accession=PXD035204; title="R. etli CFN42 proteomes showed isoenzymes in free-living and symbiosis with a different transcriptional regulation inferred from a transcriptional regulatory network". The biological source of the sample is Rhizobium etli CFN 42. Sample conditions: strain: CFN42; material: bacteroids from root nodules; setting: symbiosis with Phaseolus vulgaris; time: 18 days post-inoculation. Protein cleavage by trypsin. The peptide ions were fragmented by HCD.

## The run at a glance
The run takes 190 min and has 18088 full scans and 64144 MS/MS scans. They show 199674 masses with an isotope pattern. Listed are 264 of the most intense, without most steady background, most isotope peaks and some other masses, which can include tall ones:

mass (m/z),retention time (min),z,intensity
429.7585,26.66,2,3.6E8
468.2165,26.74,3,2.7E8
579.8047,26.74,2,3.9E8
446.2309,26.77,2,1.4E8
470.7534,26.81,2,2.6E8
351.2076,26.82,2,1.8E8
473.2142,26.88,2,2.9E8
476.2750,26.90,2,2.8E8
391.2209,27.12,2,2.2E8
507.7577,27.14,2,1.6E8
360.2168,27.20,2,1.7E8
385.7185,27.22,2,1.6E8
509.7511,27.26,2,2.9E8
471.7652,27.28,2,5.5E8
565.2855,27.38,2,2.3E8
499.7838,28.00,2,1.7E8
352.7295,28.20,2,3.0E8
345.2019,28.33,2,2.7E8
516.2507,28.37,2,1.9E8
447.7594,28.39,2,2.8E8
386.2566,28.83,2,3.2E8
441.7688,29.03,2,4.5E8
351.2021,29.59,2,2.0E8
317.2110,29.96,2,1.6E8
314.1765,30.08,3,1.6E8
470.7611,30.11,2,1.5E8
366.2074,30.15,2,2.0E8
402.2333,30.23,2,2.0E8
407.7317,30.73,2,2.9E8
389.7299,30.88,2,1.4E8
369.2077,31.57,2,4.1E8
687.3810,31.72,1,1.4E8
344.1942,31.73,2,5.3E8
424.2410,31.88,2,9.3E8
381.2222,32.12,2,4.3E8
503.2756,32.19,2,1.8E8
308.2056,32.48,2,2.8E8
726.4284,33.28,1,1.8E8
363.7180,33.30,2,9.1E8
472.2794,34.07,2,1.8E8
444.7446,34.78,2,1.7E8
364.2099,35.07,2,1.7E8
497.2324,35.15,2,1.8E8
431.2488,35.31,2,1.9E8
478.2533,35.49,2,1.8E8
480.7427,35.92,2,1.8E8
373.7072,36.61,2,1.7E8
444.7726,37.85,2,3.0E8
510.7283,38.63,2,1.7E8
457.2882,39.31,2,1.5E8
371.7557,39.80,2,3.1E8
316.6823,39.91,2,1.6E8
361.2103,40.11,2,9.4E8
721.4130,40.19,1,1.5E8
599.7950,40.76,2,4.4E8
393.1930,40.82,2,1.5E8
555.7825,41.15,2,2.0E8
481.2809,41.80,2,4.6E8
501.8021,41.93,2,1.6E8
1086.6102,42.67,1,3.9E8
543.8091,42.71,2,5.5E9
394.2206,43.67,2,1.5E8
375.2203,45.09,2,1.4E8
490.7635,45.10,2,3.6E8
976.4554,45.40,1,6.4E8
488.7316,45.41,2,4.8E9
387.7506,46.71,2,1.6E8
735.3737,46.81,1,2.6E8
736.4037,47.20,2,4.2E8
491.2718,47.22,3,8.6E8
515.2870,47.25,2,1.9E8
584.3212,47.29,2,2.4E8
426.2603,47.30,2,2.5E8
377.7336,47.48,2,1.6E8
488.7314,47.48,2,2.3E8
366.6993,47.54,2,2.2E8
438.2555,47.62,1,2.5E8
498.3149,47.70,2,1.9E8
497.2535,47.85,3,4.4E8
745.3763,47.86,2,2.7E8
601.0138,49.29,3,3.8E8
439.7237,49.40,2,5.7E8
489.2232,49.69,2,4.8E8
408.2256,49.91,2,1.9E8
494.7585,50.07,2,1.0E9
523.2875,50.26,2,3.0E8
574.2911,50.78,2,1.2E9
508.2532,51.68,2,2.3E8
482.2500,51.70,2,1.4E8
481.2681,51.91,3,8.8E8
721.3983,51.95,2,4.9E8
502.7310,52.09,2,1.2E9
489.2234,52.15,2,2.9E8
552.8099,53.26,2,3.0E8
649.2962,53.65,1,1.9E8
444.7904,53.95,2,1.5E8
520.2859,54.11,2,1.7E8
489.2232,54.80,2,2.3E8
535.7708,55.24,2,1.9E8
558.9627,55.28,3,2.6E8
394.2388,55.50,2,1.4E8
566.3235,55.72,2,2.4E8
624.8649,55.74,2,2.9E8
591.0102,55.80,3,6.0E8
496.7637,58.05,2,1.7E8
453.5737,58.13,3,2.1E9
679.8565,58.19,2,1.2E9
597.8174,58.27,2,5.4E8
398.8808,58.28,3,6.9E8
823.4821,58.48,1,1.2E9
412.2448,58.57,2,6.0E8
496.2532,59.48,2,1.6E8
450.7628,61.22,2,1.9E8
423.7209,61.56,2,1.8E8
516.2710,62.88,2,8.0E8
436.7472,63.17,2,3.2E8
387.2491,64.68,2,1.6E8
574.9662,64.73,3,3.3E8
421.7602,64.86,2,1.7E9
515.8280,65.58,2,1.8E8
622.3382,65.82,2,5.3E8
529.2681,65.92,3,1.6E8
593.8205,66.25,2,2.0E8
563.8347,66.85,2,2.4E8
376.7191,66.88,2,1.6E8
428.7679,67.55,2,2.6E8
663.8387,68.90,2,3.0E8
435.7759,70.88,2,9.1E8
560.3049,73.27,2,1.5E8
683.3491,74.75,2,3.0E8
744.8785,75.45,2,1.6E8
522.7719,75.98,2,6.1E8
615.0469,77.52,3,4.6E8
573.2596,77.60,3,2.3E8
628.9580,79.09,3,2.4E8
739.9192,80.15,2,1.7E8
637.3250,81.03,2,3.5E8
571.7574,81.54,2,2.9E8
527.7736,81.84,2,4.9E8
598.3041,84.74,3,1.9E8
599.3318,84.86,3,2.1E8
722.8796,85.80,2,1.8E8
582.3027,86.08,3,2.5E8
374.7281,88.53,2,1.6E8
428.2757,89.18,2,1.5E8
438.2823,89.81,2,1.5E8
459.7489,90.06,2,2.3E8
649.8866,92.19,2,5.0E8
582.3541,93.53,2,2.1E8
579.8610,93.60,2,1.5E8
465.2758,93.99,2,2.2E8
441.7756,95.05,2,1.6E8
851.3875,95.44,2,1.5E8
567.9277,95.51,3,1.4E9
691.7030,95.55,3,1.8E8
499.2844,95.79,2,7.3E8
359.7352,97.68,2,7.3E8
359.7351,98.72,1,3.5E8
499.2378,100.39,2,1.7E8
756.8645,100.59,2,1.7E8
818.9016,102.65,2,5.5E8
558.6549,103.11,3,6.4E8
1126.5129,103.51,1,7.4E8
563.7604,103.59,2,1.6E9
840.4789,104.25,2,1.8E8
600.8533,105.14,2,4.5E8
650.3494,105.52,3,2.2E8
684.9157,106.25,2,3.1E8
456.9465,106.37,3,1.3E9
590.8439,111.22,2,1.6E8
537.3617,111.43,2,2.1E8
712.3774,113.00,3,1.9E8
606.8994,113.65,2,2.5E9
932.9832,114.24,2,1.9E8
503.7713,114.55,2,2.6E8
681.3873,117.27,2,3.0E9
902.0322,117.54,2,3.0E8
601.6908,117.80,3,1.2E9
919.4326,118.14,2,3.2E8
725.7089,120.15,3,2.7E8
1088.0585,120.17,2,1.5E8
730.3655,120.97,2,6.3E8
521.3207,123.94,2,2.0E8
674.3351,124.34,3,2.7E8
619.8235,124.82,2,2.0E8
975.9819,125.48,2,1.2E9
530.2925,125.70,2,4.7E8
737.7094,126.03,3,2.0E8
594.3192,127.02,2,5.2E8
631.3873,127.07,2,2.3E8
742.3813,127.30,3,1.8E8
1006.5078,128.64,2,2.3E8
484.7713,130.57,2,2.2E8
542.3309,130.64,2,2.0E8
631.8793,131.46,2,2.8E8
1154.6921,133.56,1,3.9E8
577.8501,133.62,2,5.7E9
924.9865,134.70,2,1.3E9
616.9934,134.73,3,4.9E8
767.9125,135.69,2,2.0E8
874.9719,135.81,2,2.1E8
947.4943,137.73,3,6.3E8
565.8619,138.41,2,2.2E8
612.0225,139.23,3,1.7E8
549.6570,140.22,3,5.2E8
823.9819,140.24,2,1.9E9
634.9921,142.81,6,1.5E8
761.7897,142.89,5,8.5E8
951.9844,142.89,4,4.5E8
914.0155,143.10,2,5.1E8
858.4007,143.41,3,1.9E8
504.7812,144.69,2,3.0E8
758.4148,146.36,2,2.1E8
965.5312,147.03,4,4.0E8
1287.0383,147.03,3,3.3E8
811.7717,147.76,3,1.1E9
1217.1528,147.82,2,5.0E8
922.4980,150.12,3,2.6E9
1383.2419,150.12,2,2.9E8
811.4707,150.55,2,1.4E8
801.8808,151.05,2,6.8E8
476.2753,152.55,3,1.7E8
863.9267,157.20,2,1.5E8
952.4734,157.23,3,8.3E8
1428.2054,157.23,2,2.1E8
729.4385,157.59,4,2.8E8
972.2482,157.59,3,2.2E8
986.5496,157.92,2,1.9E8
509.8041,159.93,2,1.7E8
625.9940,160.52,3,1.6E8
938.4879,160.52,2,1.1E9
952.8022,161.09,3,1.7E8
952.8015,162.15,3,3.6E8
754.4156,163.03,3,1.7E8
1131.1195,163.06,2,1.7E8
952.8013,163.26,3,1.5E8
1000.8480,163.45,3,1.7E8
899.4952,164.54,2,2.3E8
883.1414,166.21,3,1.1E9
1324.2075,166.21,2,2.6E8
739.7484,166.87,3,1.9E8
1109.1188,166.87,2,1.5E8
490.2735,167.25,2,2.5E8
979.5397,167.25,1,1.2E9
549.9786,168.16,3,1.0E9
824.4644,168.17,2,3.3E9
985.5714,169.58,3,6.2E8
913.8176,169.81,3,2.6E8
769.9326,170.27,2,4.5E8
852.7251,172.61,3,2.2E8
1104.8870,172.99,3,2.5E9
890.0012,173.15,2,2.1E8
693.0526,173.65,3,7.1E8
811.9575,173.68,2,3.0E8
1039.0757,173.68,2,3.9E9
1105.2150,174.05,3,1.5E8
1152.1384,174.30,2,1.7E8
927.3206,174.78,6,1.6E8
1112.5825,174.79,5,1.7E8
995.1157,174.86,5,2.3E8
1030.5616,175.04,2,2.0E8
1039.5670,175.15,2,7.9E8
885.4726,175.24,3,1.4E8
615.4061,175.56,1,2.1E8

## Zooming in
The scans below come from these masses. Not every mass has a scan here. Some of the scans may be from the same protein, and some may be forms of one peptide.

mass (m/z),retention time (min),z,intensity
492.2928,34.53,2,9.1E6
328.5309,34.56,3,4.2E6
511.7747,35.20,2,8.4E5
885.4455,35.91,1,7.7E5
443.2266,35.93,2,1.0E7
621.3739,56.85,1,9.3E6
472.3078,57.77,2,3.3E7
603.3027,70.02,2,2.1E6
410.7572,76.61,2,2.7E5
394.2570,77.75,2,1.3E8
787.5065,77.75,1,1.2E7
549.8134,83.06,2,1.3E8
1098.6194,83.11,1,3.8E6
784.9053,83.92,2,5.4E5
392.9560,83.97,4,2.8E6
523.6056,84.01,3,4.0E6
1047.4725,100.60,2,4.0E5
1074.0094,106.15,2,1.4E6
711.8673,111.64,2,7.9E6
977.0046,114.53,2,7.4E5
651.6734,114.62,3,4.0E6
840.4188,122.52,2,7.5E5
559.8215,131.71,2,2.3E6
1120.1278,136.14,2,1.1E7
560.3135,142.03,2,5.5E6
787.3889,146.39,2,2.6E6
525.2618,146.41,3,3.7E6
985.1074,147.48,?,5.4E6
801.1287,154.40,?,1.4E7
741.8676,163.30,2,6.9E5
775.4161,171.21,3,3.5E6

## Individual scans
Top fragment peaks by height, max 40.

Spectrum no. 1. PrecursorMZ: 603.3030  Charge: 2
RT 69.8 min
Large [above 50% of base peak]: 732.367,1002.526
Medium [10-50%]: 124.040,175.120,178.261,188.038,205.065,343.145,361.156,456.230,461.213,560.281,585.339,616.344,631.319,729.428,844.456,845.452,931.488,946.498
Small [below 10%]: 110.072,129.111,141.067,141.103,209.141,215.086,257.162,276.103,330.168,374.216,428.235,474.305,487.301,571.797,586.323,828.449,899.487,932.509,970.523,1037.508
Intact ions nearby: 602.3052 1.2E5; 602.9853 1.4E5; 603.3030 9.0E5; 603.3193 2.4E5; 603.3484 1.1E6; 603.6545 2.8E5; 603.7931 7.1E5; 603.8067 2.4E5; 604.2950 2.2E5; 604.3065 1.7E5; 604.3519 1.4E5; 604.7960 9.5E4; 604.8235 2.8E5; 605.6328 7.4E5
Putative peptide: AGMTITAVGNDR
Posterior probability: 99%
Protein: ATP phosphoribosyltransferase (hisG, Q2KC02)
Ion assignments: [(175.120, "y1 +R"), (461.213, "y4 +GND"), (560.281, "y5 +V"), (631.319, "y6 +A"), (732.367, "y7 +T"), (845.452, "y8 +I"), (946.498, "y9 +T"), (361.156, "b4"), (343.145, "b4-H2O"), (456.230, "b5-H2O")]
Another precursor seems to contribute: GM[Oxidation]ASDIEIQAR/2 at m/z 603.79, with b2 205.065, b3 276.103, y3 374.216, y4 487.301, y5 616.344, y6 729.428, y7 844.456, y8 931.488, y9 1002.526

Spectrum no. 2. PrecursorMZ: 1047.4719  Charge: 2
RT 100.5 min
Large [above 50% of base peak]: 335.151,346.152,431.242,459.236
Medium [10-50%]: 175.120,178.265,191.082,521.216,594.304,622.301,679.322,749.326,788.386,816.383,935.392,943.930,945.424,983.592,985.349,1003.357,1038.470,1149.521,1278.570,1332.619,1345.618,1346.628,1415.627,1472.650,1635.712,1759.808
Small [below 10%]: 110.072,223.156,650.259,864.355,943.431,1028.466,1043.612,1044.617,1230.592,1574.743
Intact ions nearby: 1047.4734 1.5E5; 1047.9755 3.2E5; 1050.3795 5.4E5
Putative peptide: [Gln->pyro-Glu]-QPHIYGHETLADVEADC[Carbamidomethyl]R
Posterior probability: 99%
Protein: 3-dehydroquinate dehydratase (aroQ, Q2K7W7)
Ion assignments: [(175.120, "y1 +R"), (335.151, "y2 +C[Carbamidomethyl]"), (521.216, "y4 +AD"), (650.259, "y5 +E"), (749.326, "y6 +V"), (864.355, "y7 +D"), (935.392, "y8 +A"), (1149.521, "y10 +TL"), (1278.570, "y11 +E"), (1415.627, "y12 +H"), (1472.650, "y13 +G"), (1635.712, "y14 +Y"), (943.431, "y16^2 +HI"), (346.152, "b3 +[Gln->pyro-Glu]-QPH"), (459.236, "b4 +I"), (622.301, "b5 +Y"), (679.322, "b6 +G"), (816.383, "b7 +H"), (945.424, "b8 +E"), (1230.592, "b11 +TLA"), (1345.618, "b12 +D"), (1759.808, "b16"), (191.082, "b2-H2O"), (1028.466, "b9-H2O"), (431.242, "a4"), (594.304, "a5"), (788.386, "a7"), (1038.470, "precursor-H2O^2"), (110.072, "imm H"), (943.930, "y16^2 13C"), (1346.628, "b12 13C")]

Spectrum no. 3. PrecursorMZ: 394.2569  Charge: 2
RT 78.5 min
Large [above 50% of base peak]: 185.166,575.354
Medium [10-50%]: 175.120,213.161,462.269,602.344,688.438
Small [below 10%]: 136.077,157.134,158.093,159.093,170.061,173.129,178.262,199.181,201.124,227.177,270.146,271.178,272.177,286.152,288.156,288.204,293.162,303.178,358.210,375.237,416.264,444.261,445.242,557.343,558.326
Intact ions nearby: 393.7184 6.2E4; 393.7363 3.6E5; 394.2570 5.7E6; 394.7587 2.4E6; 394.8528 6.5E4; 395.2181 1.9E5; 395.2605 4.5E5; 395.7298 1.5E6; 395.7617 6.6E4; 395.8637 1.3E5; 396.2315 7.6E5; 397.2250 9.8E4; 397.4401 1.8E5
Putative peptide: VLLSSLR
Posterior probability: 99%
Protein: DNA-directed RNA polymerase subunit alpha (rpoA, Q2K9J2)
Ion assignments: [(175.120, "y1 +R"), (288.204, "y2 +L"), (375.237, "y3 +S"), (462.269, "y4 +S"), (575.354, "y5 +L"), (688.438, "y6 +L"), (213.161, "b2 +VL"), (158.093, "y1-NH3"), (271.178, "y2-NH3"), (358.210, "y3-NH3"), (444.261, "y4-H2O"), (445.242, "y4-NH3"), (557.343, "y5-H2O"), (558.326, "y5-NH3"), (185.166, "a2"), (173.129, "int. LS-CO"), (199.181, "int. LL-CO"), (201.124, "int. LS"), (227.177, "int. LL"), (270.146, "int. LSS-H2O"), (288.156, "int. LSS")]

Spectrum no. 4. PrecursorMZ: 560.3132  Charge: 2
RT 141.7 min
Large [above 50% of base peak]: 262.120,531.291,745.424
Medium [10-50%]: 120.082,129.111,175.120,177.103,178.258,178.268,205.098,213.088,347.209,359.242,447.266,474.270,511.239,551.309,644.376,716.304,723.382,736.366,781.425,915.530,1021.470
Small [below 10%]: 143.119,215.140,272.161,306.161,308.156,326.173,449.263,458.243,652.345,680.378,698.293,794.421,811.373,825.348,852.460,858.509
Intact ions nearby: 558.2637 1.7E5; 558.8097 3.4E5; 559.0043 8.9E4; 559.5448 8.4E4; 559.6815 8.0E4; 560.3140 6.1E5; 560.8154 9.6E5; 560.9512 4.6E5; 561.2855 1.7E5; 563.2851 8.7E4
Putative peptide: GFGLTLGN[Deamidated]ALR
Posterior probability: 99%
Protein: DNA-directed RNA polymerase subunit alpha (rpoA, Q2K9J2)
Ion assignments: [(175.120, "y1 +R"), (359.242, "y3 +AL"), (474.270, "y4 +N[Deamidated]"), (531.291, "y5 +G"), (644.376, "y6 +L"), (745.424, "y7 +T"), (858.509, "y8 +L"), (915.530, "y9 +G"), (205.098, "b2 +GF"), (262.120, "b3 +G"), (449.263, "y9-H2O^2"), (458.243, "b5-H2O"), (177.103, "a2"), (551.309, "precursor-H2O^2"), (215.140, "int. LT"), (272.161, "int. GLT"), (120.082, "imm F")]

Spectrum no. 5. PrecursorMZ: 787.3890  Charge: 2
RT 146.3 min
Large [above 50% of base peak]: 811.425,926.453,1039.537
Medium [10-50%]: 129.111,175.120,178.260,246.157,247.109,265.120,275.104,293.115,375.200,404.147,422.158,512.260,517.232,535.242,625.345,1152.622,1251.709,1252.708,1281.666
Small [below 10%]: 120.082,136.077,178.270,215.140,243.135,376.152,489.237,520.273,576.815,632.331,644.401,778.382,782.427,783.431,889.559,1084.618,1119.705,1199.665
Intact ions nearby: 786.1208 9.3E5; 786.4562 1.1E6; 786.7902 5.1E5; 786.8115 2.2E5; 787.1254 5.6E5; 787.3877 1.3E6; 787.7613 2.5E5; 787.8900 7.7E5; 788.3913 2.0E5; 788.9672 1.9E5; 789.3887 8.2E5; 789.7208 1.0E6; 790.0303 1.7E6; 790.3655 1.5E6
Putative peptide: EYEIIDWIHEAR
Posterior probability: 99%
Protein: 3-dehydroquinate dehydratase (aroQ, Q2K7W7)
Ion assignments: [(175.120, "y1 +R"), (246.157, "y2 +A"), (375.200, "y3 +E"), (512.260, "y4 +H"), (625.345, "y5 +I"), (811.425, "y6 +W"), (926.453, "y7 +D"), (1039.537, "y8 +I"), (520.273, "y8^2"), (1152.622, "y9 +I"), (576.815, "y9^2"), (1281.666, "y10 +E"), (293.115, "b2 +EY"), (422.158, "b3 +E"), (535.242, "b4 +I"), (632.331, "y10-H2O^2"), (275.104, "b2-H2O"), (404.147, "b3-H2O"), (517.232, "b4-H2O"), (265.120, "a2"), (778.382, "precursor-H2O^2"), (215.140, "int. EI-CO"), (243.135, "int. EI"), (136.077, "imm Y")]

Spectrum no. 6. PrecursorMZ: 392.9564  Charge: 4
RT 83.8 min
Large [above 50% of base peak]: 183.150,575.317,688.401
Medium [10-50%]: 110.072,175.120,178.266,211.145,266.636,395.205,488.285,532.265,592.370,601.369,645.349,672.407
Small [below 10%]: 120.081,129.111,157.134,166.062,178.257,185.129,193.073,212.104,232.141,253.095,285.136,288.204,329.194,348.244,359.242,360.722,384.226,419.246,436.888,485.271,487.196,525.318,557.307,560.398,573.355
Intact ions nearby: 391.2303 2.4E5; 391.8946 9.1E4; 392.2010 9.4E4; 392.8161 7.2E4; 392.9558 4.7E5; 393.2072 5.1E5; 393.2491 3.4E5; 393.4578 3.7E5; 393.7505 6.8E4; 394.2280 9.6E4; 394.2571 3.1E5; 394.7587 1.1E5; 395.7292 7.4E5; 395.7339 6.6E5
Putative peptide: LFHDSPNILHYGR
Posterior probability: 99%
Protein: Methionine aminopeptidase (map1, Q2K945)
Ion assignments: [(175.120, "y1 +R"), (232.141, "y2 +G"), (395.205, "y3 +Y"), (532.265, "y4 +H"), (266.636, "y4^2"), (645.349, "y5 +L"), (485.271, "y8^2 +PNI"), (436.888, "y11^3 +HDS"), (487.196, "int. FHDS"), (110.072, "imm H"), (120.081, "imm F")]

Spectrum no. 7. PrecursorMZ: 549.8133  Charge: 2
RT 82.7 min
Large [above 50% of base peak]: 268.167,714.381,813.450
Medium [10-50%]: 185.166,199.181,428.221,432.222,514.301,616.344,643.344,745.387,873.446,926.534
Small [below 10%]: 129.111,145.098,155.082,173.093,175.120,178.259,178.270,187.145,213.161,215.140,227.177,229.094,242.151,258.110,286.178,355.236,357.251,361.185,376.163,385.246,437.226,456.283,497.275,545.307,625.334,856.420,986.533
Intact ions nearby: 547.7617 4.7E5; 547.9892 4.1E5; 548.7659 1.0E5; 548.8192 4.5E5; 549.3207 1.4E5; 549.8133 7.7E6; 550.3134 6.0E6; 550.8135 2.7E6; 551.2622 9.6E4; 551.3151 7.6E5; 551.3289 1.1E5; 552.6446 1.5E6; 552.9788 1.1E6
Putative peptide: ATLVAEPLER
Posterior probability: 99%
Protein: DNA-directed RNA polymerase subunit alpha (rpoA, Q2K9J2)
Ion assignments: [(175.120, "y1 +R"), (514.301, "y4 +PLE"), (643.344, "y5 +E"), (714.381, "y6 +A"), (813.450, "y7 +V"), (926.534, "y8 +L"), (173.093, "b2 +AT"), (286.178, "b3 +L"), (385.246, "b4 +V"), (456.283, "b5 +A"), (497.275, "y4-NH3"), (625.334, "y5-H2O"), (155.082, "b2-H2O"), (268.167, "b3-H2O"), (145.098, "a2"), (357.251, "a4"), (185.166, "int. LV-CO"), (187.145, "int. TL-CO"), (213.161, "int. LV"), (215.140, "int. TL")]
Another precursor seems to contribute: LLQEALAADR/2 at m/z 550.31, with b2 227.177, b3 355.236, y3 361.185, y4 432.222, y5 545.307, y6 616.344, y7 745.387, y8 873.446, y9 986.533

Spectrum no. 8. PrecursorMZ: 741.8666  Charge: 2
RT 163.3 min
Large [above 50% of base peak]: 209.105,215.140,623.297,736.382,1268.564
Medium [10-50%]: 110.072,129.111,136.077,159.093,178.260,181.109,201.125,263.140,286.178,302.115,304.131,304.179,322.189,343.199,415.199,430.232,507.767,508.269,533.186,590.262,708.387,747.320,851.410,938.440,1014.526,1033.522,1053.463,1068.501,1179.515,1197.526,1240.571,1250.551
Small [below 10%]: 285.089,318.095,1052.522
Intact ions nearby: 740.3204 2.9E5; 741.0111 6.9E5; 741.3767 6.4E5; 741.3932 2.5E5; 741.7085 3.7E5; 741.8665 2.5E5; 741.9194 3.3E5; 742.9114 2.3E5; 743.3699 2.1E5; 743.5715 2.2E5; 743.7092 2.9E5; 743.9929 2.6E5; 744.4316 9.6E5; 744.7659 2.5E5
Putative peptide: YTGFPWQSMIPR
Posterior probability: 60%
Close rivals: none of these 40%
Protein: Dipeptide ABC transporter, substrate-binding protein (dppAf, Q2JZ57), if the peptide is right
Ion assignments: [(1014.526, "y8"), (507.767, "y8^2"), (304.131, "b3-H2O"), (136.077, "imm Y"), (159.093, "imm W")]

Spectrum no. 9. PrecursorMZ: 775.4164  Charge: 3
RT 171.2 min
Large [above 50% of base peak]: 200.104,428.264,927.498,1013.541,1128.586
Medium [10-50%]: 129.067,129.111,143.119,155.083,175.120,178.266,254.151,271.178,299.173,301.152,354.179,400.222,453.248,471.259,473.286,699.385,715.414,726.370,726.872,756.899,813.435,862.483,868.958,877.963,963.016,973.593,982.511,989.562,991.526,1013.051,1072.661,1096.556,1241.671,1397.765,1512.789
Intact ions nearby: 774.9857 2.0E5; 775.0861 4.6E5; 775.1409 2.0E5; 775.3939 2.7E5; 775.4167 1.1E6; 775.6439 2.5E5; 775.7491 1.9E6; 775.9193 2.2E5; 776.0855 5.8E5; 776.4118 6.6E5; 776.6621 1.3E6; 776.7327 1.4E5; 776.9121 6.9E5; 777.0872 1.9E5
Putative peptide: GAAVTAVQ[Deamidated]IDGVLHEFSSIPGVR
Posterior probability: 99%
Protein: DNA-directed RNA polymerase subunit alpha (rpoA, Q2K9J2)
Ion assignments: [(175.120, "y1 +R"), (428.264, "y4 +PGV"), (271.178, "y5^2 +I"), (715.414, "y7 +SS"), (862.483, "y8 +F"), (991.526, "y9 +E"), (1128.586, "y10 +H"), (1241.671, "y11 +L"), (1397.765, "y13 +GV"), (699.385, "y13^2"), (1512.789, "y14 +D"), (756.899, "y14^2"), (813.435, "y15^2 +I"), (877.963, "y16^2 +Q[Deamidated]"), (927.498, "y17^2 +V"), (963.016, "y18^2 +A"), (1013.541, "y19^2 +T"), (129.067, "b2 +GA"), (200.104, "b3 +A"), (299.173, "b4 +V"), (400.222, "b5 +T"), (471.259, "b6 +A"), (868.958, "y16-H2O^2"), (453.248, "b6-H2O"), (155.083, "int. PG"), (254.151, "int. PGV")]

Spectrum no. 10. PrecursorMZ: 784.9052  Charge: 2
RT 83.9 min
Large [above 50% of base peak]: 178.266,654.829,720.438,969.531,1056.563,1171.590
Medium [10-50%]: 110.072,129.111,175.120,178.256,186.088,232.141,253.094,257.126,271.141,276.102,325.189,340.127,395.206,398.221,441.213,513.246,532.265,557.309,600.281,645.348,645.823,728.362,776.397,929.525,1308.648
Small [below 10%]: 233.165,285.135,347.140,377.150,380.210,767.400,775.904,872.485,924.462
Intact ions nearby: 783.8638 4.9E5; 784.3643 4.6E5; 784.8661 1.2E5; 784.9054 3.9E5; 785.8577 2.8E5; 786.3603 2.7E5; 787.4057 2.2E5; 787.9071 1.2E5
Same neutral mass as scan 6, in a different charge state and at about the same time. Recurring here: scan 6's y1, y2, y3, y4 and y5.
Putative peptide: LFHDSPNILHYGR
Posterior probability: 99%
Protein: Methionine aminopeptidase (map1, Q2K945)
Ion assignments: [(175.120, "y1 +R"), (232.141, "y2 +G"), (395.206, "y3 +Y"), (532.265, "y4 +H"), (645.348, "y5 +L"), (872.485, "y7 +NI"), (969.531, "y8 +P"), (1056.563, "y9 +S"), (1171.590, "y10 +D"), (1308.648, "y11 +H"), (654.829, "y11^2"), (728.362, "y12^2 +F"), (398.221, "b3 +LFH"), (513.246, "b4 +D"), (600.281, "b5 +S"), (924.462, "b8 +PNI"), (645.823, "y11-H2O^2"), (380.210, "b3-H2O"), (233.165, "a2"), (775.904, "precursor-H2O^2"), (776.397, "precursor-NH3^2"), (253.094, "int. HD"), (285.135, "int. FH"), (325.189, "int. PNI"), (340.127, "int. HDS"), (110.072, "imm H")]

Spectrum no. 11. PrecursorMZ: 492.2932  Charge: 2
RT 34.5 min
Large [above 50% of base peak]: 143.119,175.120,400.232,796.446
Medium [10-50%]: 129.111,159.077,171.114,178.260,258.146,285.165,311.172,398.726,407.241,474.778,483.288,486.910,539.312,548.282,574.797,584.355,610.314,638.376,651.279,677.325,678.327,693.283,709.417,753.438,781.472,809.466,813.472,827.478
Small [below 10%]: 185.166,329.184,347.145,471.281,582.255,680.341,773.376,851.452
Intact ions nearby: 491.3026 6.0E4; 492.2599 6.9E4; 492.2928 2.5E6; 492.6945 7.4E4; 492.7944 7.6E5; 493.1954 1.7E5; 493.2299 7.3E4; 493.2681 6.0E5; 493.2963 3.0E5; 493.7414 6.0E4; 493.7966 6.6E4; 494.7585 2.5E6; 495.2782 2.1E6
Putative peptide: GISAVRPGAR
Posterior probability: 99%
Protein: Methionine aminopeptidase (map1, Q2K945)
Ion assignments: [(175.120, "y1 +R"), (400.232, "y4 +PGA"), (813.472, "y8"), (407.241, "y8^2"), (171.114, "b2 +GI"), (258.146, "b3 +S"), (329.184, "b4 +A"), (584.355, "b6 +VR"), (809.466, "b9 +PGA"), (539.312, "y5-NH3"), (638.376, "y6-NH3"), (709.417, "y7-NH3"), (796.446, "y8-NH3"), (398.726, "y8-NH3^2"), (311.172, "b4-H2O"), (143.119, "a2"), (781.472, "a9"), (483.288, "precursor-H2O^2"), (159.077, "int. SA")]

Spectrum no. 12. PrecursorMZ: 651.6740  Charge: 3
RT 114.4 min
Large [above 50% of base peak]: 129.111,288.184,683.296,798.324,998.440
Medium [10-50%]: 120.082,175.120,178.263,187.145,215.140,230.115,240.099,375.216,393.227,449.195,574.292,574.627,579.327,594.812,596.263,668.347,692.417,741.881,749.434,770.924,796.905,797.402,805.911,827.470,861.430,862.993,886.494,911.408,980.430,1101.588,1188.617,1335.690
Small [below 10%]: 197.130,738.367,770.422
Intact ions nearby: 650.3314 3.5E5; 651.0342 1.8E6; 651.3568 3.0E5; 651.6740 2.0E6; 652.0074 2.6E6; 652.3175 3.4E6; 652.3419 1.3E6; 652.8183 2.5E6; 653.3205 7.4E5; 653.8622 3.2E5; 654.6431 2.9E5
Putative peptide: LTQQFFSSQHGIQLYR
Posterior probability: 99%
Protein: ATP phosphoribosyltransferase (hisG, Q2KC02)
Ion assignments: [(175.120, "y1 +R"), (579.327, "y4 +QLY"), (692.417, "y5 +I"), (749.434, "y6 +G"), (375.216, "y6^2"), (886.494, "y7 +H"), (1101.588, "y9 +SQ"), (1188.617, "y10 +S"), (594.812, "y10^2"), (1335.690, "y11 +F"), (668.347, "y11^2"), (741.881, "y12^2 +F"), (805.911, "y13^2 +Q"), (215.140, "b2 +LT"), (796.905, "y13-H2O^2"), (797.402, "y13-NH3^2"), (861.430, "y14-NH3^2"), (197.130, "b2-H2O"), (187.145, "a2"), (230.115, "int. TQ"), (120.082, "imm F")]

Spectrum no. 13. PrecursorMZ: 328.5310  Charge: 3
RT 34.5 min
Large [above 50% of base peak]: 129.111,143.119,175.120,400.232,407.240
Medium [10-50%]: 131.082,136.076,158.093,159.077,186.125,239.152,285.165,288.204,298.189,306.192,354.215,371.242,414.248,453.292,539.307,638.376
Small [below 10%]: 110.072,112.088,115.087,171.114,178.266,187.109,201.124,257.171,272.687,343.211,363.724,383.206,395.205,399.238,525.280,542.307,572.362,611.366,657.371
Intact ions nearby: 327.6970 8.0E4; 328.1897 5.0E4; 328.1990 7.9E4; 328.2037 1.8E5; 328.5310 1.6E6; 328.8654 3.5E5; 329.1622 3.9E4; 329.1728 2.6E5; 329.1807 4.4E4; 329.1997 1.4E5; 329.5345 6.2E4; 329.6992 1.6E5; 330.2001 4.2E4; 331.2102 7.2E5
The same neutral mass as scan 11, at another charge and at about the same time. The peaks in common include that scan's b2, y1, y4 and y8^2.
Putative peptide: GISAVRPGAR
Posterior probability: 90%
Protein: Methionine aminopeptidase (map1, Q2K945)
Ion assignments: [(175.120, "y1 +R"), (400.232, "y4 +PGA"), (363.724, "y7^2 +AVR"), (407.240, "y8^2 +S"), (171.114, "b2 +GI"), (158.093, "y1-NH3"), (383.206, "y4-NH3"), (539.307, "y5-NH3"), (638.376, "y6-NH3"), (143.119, "a2"), (131.082, "int. SA-CO"), (159.077, "int. SA"), (201.124, "int. IS"), (414.248, "int. SAVR"), (112.088, "imm R-NH3")]

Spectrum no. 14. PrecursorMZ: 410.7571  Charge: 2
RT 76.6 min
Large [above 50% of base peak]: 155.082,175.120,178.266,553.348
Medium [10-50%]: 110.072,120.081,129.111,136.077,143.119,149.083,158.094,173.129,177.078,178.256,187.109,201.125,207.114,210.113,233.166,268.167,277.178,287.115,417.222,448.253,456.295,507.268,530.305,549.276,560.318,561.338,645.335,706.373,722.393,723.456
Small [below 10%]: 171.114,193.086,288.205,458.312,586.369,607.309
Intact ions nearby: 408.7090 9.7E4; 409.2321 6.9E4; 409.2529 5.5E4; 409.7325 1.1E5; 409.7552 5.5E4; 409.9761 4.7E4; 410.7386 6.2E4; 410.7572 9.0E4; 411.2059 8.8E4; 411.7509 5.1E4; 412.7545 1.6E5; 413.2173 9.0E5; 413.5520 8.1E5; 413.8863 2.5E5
Putative peptide: PGLPPLAR
Posterior probability: 98%
Protein: Methionine aminopeptidase (map1, Q2K945)
Ion assignments: [(175.120, "y1 +R"), (456.295, "y4 +PLA"), (553.348, "y5 +P"), (277.178, "y5^2"), (723.456, "y7 +GL"), (155.082, "b2 +PG"), (268.167, "b3 +L"), (158.094, "y1-NH3")]

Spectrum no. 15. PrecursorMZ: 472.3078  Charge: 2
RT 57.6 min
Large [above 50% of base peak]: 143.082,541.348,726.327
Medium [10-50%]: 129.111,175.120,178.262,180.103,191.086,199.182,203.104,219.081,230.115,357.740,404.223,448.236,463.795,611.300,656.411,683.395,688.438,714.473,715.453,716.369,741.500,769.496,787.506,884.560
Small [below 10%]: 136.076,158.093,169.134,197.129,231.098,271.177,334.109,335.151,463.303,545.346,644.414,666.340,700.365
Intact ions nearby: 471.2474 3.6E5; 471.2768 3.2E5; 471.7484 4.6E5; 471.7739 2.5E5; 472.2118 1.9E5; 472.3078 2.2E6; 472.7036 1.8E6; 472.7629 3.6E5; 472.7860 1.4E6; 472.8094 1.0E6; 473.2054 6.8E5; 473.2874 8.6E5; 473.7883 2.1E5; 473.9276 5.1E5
Putative peptide: RVLLSSLR
Posterior probability: 99%
Protein: DNA-directed RNA polymerase subunit alpha (rpoA, Q2K9J2)
Ion assignments: [(175.120, "y1 +R"), (688.438, "y6"), (787.506, "y7 +V"), (656.411, "b6"), (769.496, "b7 +L"), (158.093, "y1-NH3"), (271.177, "y2-NH3"), (741.500, "a7"), (463.303, "precursor-H2O^2"), (463.795, "precursor-NH3^2")]

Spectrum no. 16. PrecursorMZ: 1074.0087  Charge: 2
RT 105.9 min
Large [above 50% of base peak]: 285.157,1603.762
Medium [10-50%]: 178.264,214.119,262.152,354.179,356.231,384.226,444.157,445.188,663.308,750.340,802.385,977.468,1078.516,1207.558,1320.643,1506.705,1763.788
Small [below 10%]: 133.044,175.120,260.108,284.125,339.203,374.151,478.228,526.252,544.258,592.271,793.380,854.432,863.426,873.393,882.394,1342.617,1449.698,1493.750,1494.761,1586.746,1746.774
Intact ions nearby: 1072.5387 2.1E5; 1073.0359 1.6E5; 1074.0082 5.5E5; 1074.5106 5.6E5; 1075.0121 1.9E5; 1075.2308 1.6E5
Putative peptide: VNAVC[Carbamidomethyl]PGEIETNISANTDSR
Posterior probability: 99%
Protein: 3-oxoacyl-[acyl-carrier protein] reductase protein (RHE_CH03699, Q2K3Y2)
Ion assignments: [(175.120, "y1 +R"), (262.152, "y2 +S"), (478.228, "y4 +TD"), (592.271, "y5 +N"), (663.308, "y6 +A"), (750.340, "y7 +S"), (863.426, "y8 +I"), (977.468, "y9 +N"), (1078.516, "y10 +T"), (1207.558, "y11 +E"), (1320.643, "y12 +I"), (1449.698, "y13 +E"), (1506.705, "y14 +G"), (1603.762, "y15 +P"), (802.385, "y15^2"), (1763.788, "y16 +C[Carbamidomethyl]"), (882.394, "y16^2"), (214.119, "b2 +VN"), (285.157, "b3 +A"), (384.226, "b4 +V"), (544.258, "b5 +C[Carbamidomethyl]"), (1586.746, "y15-NH3"), (793.380, "y15-H2O^2"), (1746.774, "y16-NH3"), (873.393, "y16-H2O^2"), (356.231, "a4"), (260.108, "int. VC[Carbamidomethyl]"), (284.125, "int. PGE"), (444.157, "int. C[Carbamidomethyl]PGE"), (445.188, "int. NAVC[Carbamidomethyl]"), (526.252, "int. PGEIE"), (133.044, "imm C(cam)")]

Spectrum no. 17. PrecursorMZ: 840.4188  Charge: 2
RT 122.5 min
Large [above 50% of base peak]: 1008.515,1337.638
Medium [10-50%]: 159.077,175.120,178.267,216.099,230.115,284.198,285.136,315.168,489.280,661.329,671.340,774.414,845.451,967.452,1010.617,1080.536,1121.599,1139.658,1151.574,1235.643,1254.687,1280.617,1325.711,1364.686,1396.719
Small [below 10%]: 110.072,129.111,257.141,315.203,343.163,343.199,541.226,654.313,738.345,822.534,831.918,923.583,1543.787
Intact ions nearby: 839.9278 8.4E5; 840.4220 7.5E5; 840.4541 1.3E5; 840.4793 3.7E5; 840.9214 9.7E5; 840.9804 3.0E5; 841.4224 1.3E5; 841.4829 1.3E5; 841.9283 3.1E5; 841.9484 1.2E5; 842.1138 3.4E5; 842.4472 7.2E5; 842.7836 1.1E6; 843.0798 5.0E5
Putative peptide: TGAIGEAIQTYAEAER
Posterior probability: 99%
Protein: Methionine aminopeptidase (map1, Q2K945)
Ion assignments: [(175.120, "y1 +R"), (738.345, "y6"), (967.452, "y8 +QT"), (1080.536, "y9 +I"), (1151.574, "y10 +A"), (1280.617, "y11 +E"), (1337.638, "y12 +G"), (159.077, "b2 +TG"), (230.115, "b3 +A"), (343.199, "b4 +I"), (315.203, "a4")]

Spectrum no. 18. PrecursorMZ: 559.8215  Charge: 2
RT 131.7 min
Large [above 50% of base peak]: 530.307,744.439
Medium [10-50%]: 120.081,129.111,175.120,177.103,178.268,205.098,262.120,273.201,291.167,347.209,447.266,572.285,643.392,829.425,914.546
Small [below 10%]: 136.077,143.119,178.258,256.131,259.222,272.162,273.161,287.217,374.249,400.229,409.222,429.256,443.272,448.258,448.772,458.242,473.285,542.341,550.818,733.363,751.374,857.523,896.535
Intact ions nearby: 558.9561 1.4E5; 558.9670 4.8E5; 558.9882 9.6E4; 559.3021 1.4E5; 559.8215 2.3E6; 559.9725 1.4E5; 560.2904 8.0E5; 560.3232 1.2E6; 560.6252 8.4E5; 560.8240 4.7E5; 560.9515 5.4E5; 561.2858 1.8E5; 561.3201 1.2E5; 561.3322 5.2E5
Compared with scan 4, this peptide measures about 0.98 Da lighter. The peaks in common include that scan's b2, b3 and y1. Shifted by that mass: scan 4's y4 to 473.285, y5 to 530.307, y6 to 643.392, y7 to 744.439, y8 to 857.523.
Putative peptide: GFGLTLGNALR
Posterior probability: 99%
Protein: DNA-directed RNA polymerase subunit alpha (rpoA, Q2K9J2)
Ion assignments: [(175.120, "y1 +R"), (473.285, "y4 +NAL"), (530.307, "y5 +G"), (643.392, "y6 +L"), (744.439, "y7 +T"), (857.523, "y8 +L"), (914.546, "y9 +G"), (205.098, "b2 +GF"), (262.120, "b3 +G"), (896.535, "y9-H2O"), (448.772, "y9-H2O^2"), (458.242, "b5-H2O"), (177.103, "a2"), (550.818, "precursor-H2O^2"), (272.162, "int. GLT"), (120.081, "imm F")]

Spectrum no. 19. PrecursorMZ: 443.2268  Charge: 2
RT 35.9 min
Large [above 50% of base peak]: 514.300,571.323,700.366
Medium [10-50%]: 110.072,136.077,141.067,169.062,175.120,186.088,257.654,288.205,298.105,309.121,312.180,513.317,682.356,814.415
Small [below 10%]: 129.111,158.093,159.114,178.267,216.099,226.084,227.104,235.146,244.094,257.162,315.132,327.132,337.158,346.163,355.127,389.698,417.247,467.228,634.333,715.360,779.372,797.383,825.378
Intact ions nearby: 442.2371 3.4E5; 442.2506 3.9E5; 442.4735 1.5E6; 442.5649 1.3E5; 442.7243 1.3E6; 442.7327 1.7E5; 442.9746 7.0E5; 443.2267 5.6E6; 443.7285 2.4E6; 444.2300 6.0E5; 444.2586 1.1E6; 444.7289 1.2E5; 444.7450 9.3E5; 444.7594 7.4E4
Putative peptide: ANEGPELR
Posterior probability: 99%
Protein: Methionine aminopeptidase (map1, Q2K945)
Ion assignments: [(175.120, "y1 +R"), (288.205, "y2 +L"), (417.247, "y3 +E"), (514.300, "y4 +P"), (257.654, "y4^2"), (571.323, "y5 +G"), (700.366, "y6 +E"), (814.415, "y7 +N"), (186.088, "b2 +AN"), (315.132, "b3 +E"), (682.356, "y6-H2O"), (797.383, "y7-NH3"), (169.062, "b2-NH3"), (298.105, "b3-NH3"), (355.127, "b4-NH3"), (158.093, "a2"), (216.099, "int. NE-CO"), (226.084, "int. NE-H2O"), (227.104, "int. PE"), (244.094, "int. NE")]

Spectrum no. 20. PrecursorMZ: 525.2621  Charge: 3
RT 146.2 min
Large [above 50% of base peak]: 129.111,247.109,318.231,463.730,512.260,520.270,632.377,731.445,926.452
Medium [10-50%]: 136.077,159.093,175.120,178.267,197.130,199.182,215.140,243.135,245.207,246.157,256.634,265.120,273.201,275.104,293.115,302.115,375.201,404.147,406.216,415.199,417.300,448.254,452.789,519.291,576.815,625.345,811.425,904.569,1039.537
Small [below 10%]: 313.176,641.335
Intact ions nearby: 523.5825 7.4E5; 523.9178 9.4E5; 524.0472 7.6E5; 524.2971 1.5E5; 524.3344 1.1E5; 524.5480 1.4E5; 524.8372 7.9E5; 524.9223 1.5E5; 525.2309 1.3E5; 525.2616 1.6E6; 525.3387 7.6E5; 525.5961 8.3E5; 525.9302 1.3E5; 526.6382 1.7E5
The same neutral mass as scan 5, in a different charge state and at about the same time. Recurring here: scan 5's y3, y4, y5, y6, y7, y8, y8^2 and y9^2.
Putative peptide: EYEIIDWIHEAR
Posterior probability: 99%
Protein: 3-dehydroquinate dehydratase (aroQ, Q2K7W7)
Ion assignments: [(175.120, "y1 +R"), (246.157, "y2 +A"), (375.201, "y3 +E"), (512.260, "y4 +H"), (256.634, "y4^2"), (625.345, "y5 +I"), (313.176, "y5^2"), (811.425, "y6 +W"), (406.216, "y6^2"), (926.452, "y7 +D"), (463.730, "y7^2"), (1039.537, "y8 +I"), (520.270, "y8^2"), (576.815, "y9^2 +I"), (641.335, "y10^2 +E"), (293.115, "b2 +EY"), (275.104, "b2-H2O"), (404.147, "b3-H2O"), (265.120, "a2"), (215.140, "int. EI-CO"), (243.135, "int. EI"), (302.115, "int. DW"), (415.199, "int. IDW"), (136.077, "imm Y"), (159.093, "imm W")]

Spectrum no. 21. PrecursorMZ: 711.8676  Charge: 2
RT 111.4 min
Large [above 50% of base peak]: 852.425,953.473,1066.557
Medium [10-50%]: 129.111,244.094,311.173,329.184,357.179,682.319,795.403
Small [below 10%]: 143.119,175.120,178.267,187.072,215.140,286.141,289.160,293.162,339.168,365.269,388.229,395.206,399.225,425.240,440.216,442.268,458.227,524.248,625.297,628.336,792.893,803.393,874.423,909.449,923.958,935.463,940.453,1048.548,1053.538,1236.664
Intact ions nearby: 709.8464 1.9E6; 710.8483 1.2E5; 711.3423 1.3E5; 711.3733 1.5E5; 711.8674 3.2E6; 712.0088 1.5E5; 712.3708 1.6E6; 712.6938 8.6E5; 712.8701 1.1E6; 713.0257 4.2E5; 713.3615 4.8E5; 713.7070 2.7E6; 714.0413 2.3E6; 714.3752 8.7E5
Putative peptide: ADGIITGLGTEGYR
Posterior probability: 99%
Protein: 3-dehydroquinate dehydratase (aroQ, Q2K7W7)
Ion assignments: [(175.120, "y1 +R"), (395.206, "y3 +GY"), (524.248, "y4 +E"), (625.297, "y5 +T"), (682.319, "y6 +G"), (795.403, "y7 +L"), (852.425, "y8 +G"), (953.473, "y9 +T"), (1066.557, "y10 +I"), (1236.664, "y12 +GI"), (187.072, "b2 +AD"), (244.094, "b3 +G"), (357.179, "b4 +I"), (628.336, "b7 +ITG"), (935.463, "y9-H2O"), (1048.548, "y10-H2O"), (339.168, "b4-H2O"), (329.184, "a4"), (215.140, "int. IT"), (286.141, "int. DGI"), (399.225, "int. DGII")]

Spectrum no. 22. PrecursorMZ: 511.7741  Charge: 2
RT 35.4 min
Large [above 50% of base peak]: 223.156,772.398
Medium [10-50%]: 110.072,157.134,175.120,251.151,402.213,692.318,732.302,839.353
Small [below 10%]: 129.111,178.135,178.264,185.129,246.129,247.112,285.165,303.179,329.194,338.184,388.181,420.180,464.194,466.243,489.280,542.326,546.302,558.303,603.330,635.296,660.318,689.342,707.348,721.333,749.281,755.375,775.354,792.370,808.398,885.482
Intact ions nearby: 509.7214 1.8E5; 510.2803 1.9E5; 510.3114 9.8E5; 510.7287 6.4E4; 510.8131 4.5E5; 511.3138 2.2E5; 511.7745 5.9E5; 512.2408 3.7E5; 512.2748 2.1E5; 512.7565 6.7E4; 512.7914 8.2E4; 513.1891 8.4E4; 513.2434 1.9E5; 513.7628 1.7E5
Putative peptide: HIPESGNLR
Posterior probability: 95%
Protein: Dipeptide ABC transporter, substrate-binding protein (dppAf, Q2JZ57)
Ion assignments: [(175.120, "y1 +R"), (546.302, "y5"), (772.398, "y7 +PE"), (885.482, "y8 +I"), (251.151, "b2 +HI"), (755.375, "y7-NH3"), (223.156, "a2"), (110.072, "imm H")]

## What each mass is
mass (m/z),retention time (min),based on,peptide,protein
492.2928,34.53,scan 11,GISAVRPGAR,map1
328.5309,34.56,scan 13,GISAVRPGAR,map1
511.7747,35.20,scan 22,HIPESGNLR,dppAf
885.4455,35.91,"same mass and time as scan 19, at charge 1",ANEGPELR,map1
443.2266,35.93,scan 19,ANEGPELR,map1
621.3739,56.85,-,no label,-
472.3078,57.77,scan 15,RVLLSSLR,rpoA
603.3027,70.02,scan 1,AGMTITAVGNDR,hisG
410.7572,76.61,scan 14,PGLPPLAR,map1
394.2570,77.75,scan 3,VLLSSLR,rpoA
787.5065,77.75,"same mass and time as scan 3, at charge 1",VLLSSLR,rpoA
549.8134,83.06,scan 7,ATLVAEPLER,rpoA
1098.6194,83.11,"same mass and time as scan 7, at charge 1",ATLVAEPLER,rpoA
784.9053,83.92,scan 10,LFHDSPNILHYGR,map1
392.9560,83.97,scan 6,LFHDSPNILHYGR,map1
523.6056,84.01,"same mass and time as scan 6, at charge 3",LFHDSPNILHYGR,map1
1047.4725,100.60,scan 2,[Gln->pyro-Glu]-QPHIYGHETLADVEADC[Carbamidomethyl]R,aroQ
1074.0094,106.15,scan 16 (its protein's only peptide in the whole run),VNAVC[Carbamidomethyl]PGEIETNISANTDSR,3-oxoacyl-[acyl-carrier protein] reductase protein (Q2K3Y2) (rests on one peptide)
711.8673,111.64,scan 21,ADGIITGLGTEGYR,aroQ
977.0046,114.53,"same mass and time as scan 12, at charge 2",LTQQFFSSQHGIQLYR,hisG
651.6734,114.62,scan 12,LTQQFFSSQHGIQLYR,hisG
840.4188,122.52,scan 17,TGAIGEAIQTYAEAER,map1
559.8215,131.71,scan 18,GFGLTLGNALR,rpoA
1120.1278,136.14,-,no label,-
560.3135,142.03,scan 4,GFGLTLGN[Deamidated]ALR,rpoA
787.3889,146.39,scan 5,EYEIIDWIHEAR,aroQ
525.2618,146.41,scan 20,EYEIIDWIHEAR,aroQ
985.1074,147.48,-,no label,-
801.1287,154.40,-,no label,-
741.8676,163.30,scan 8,YTGFPWQSMIPR (uncertain),"dppAf, if the peptide is right"
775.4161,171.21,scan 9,GAAVTAVQ[Deamidated]IDGVLHEFSSIPGVR,rpoA

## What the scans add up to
- Scans 1 and 12: 2 peptides of ATP phosphoribosyltransferase (hisG, Q2KC02). These scans cover residues 24-35 and 141-156 of its 231 residues.
- Scans 2, 5, 20 and 21: 3 peptides of 3-dehydroquinate dehydratase (aroQ, Q2K7W7). These scans cover residues 19-36, 54-65 and 120-133 of its 149 residues.
- Scans 3, 4, 7, 9, 15 and 18: 5 peptides of DNA-directed RNA polymerase subunit alpha (rpoA, Q2K9J2). These scans cover residues 25-76 of its 336 residues.
- Scans 6, 10, 11, 13, 14, 17 and 19: 5 peptides of Methionine aminopeptidase (map1, Q2K945). These scans cover residues 149-174, 189-209 and 271-278 of its 278 residues.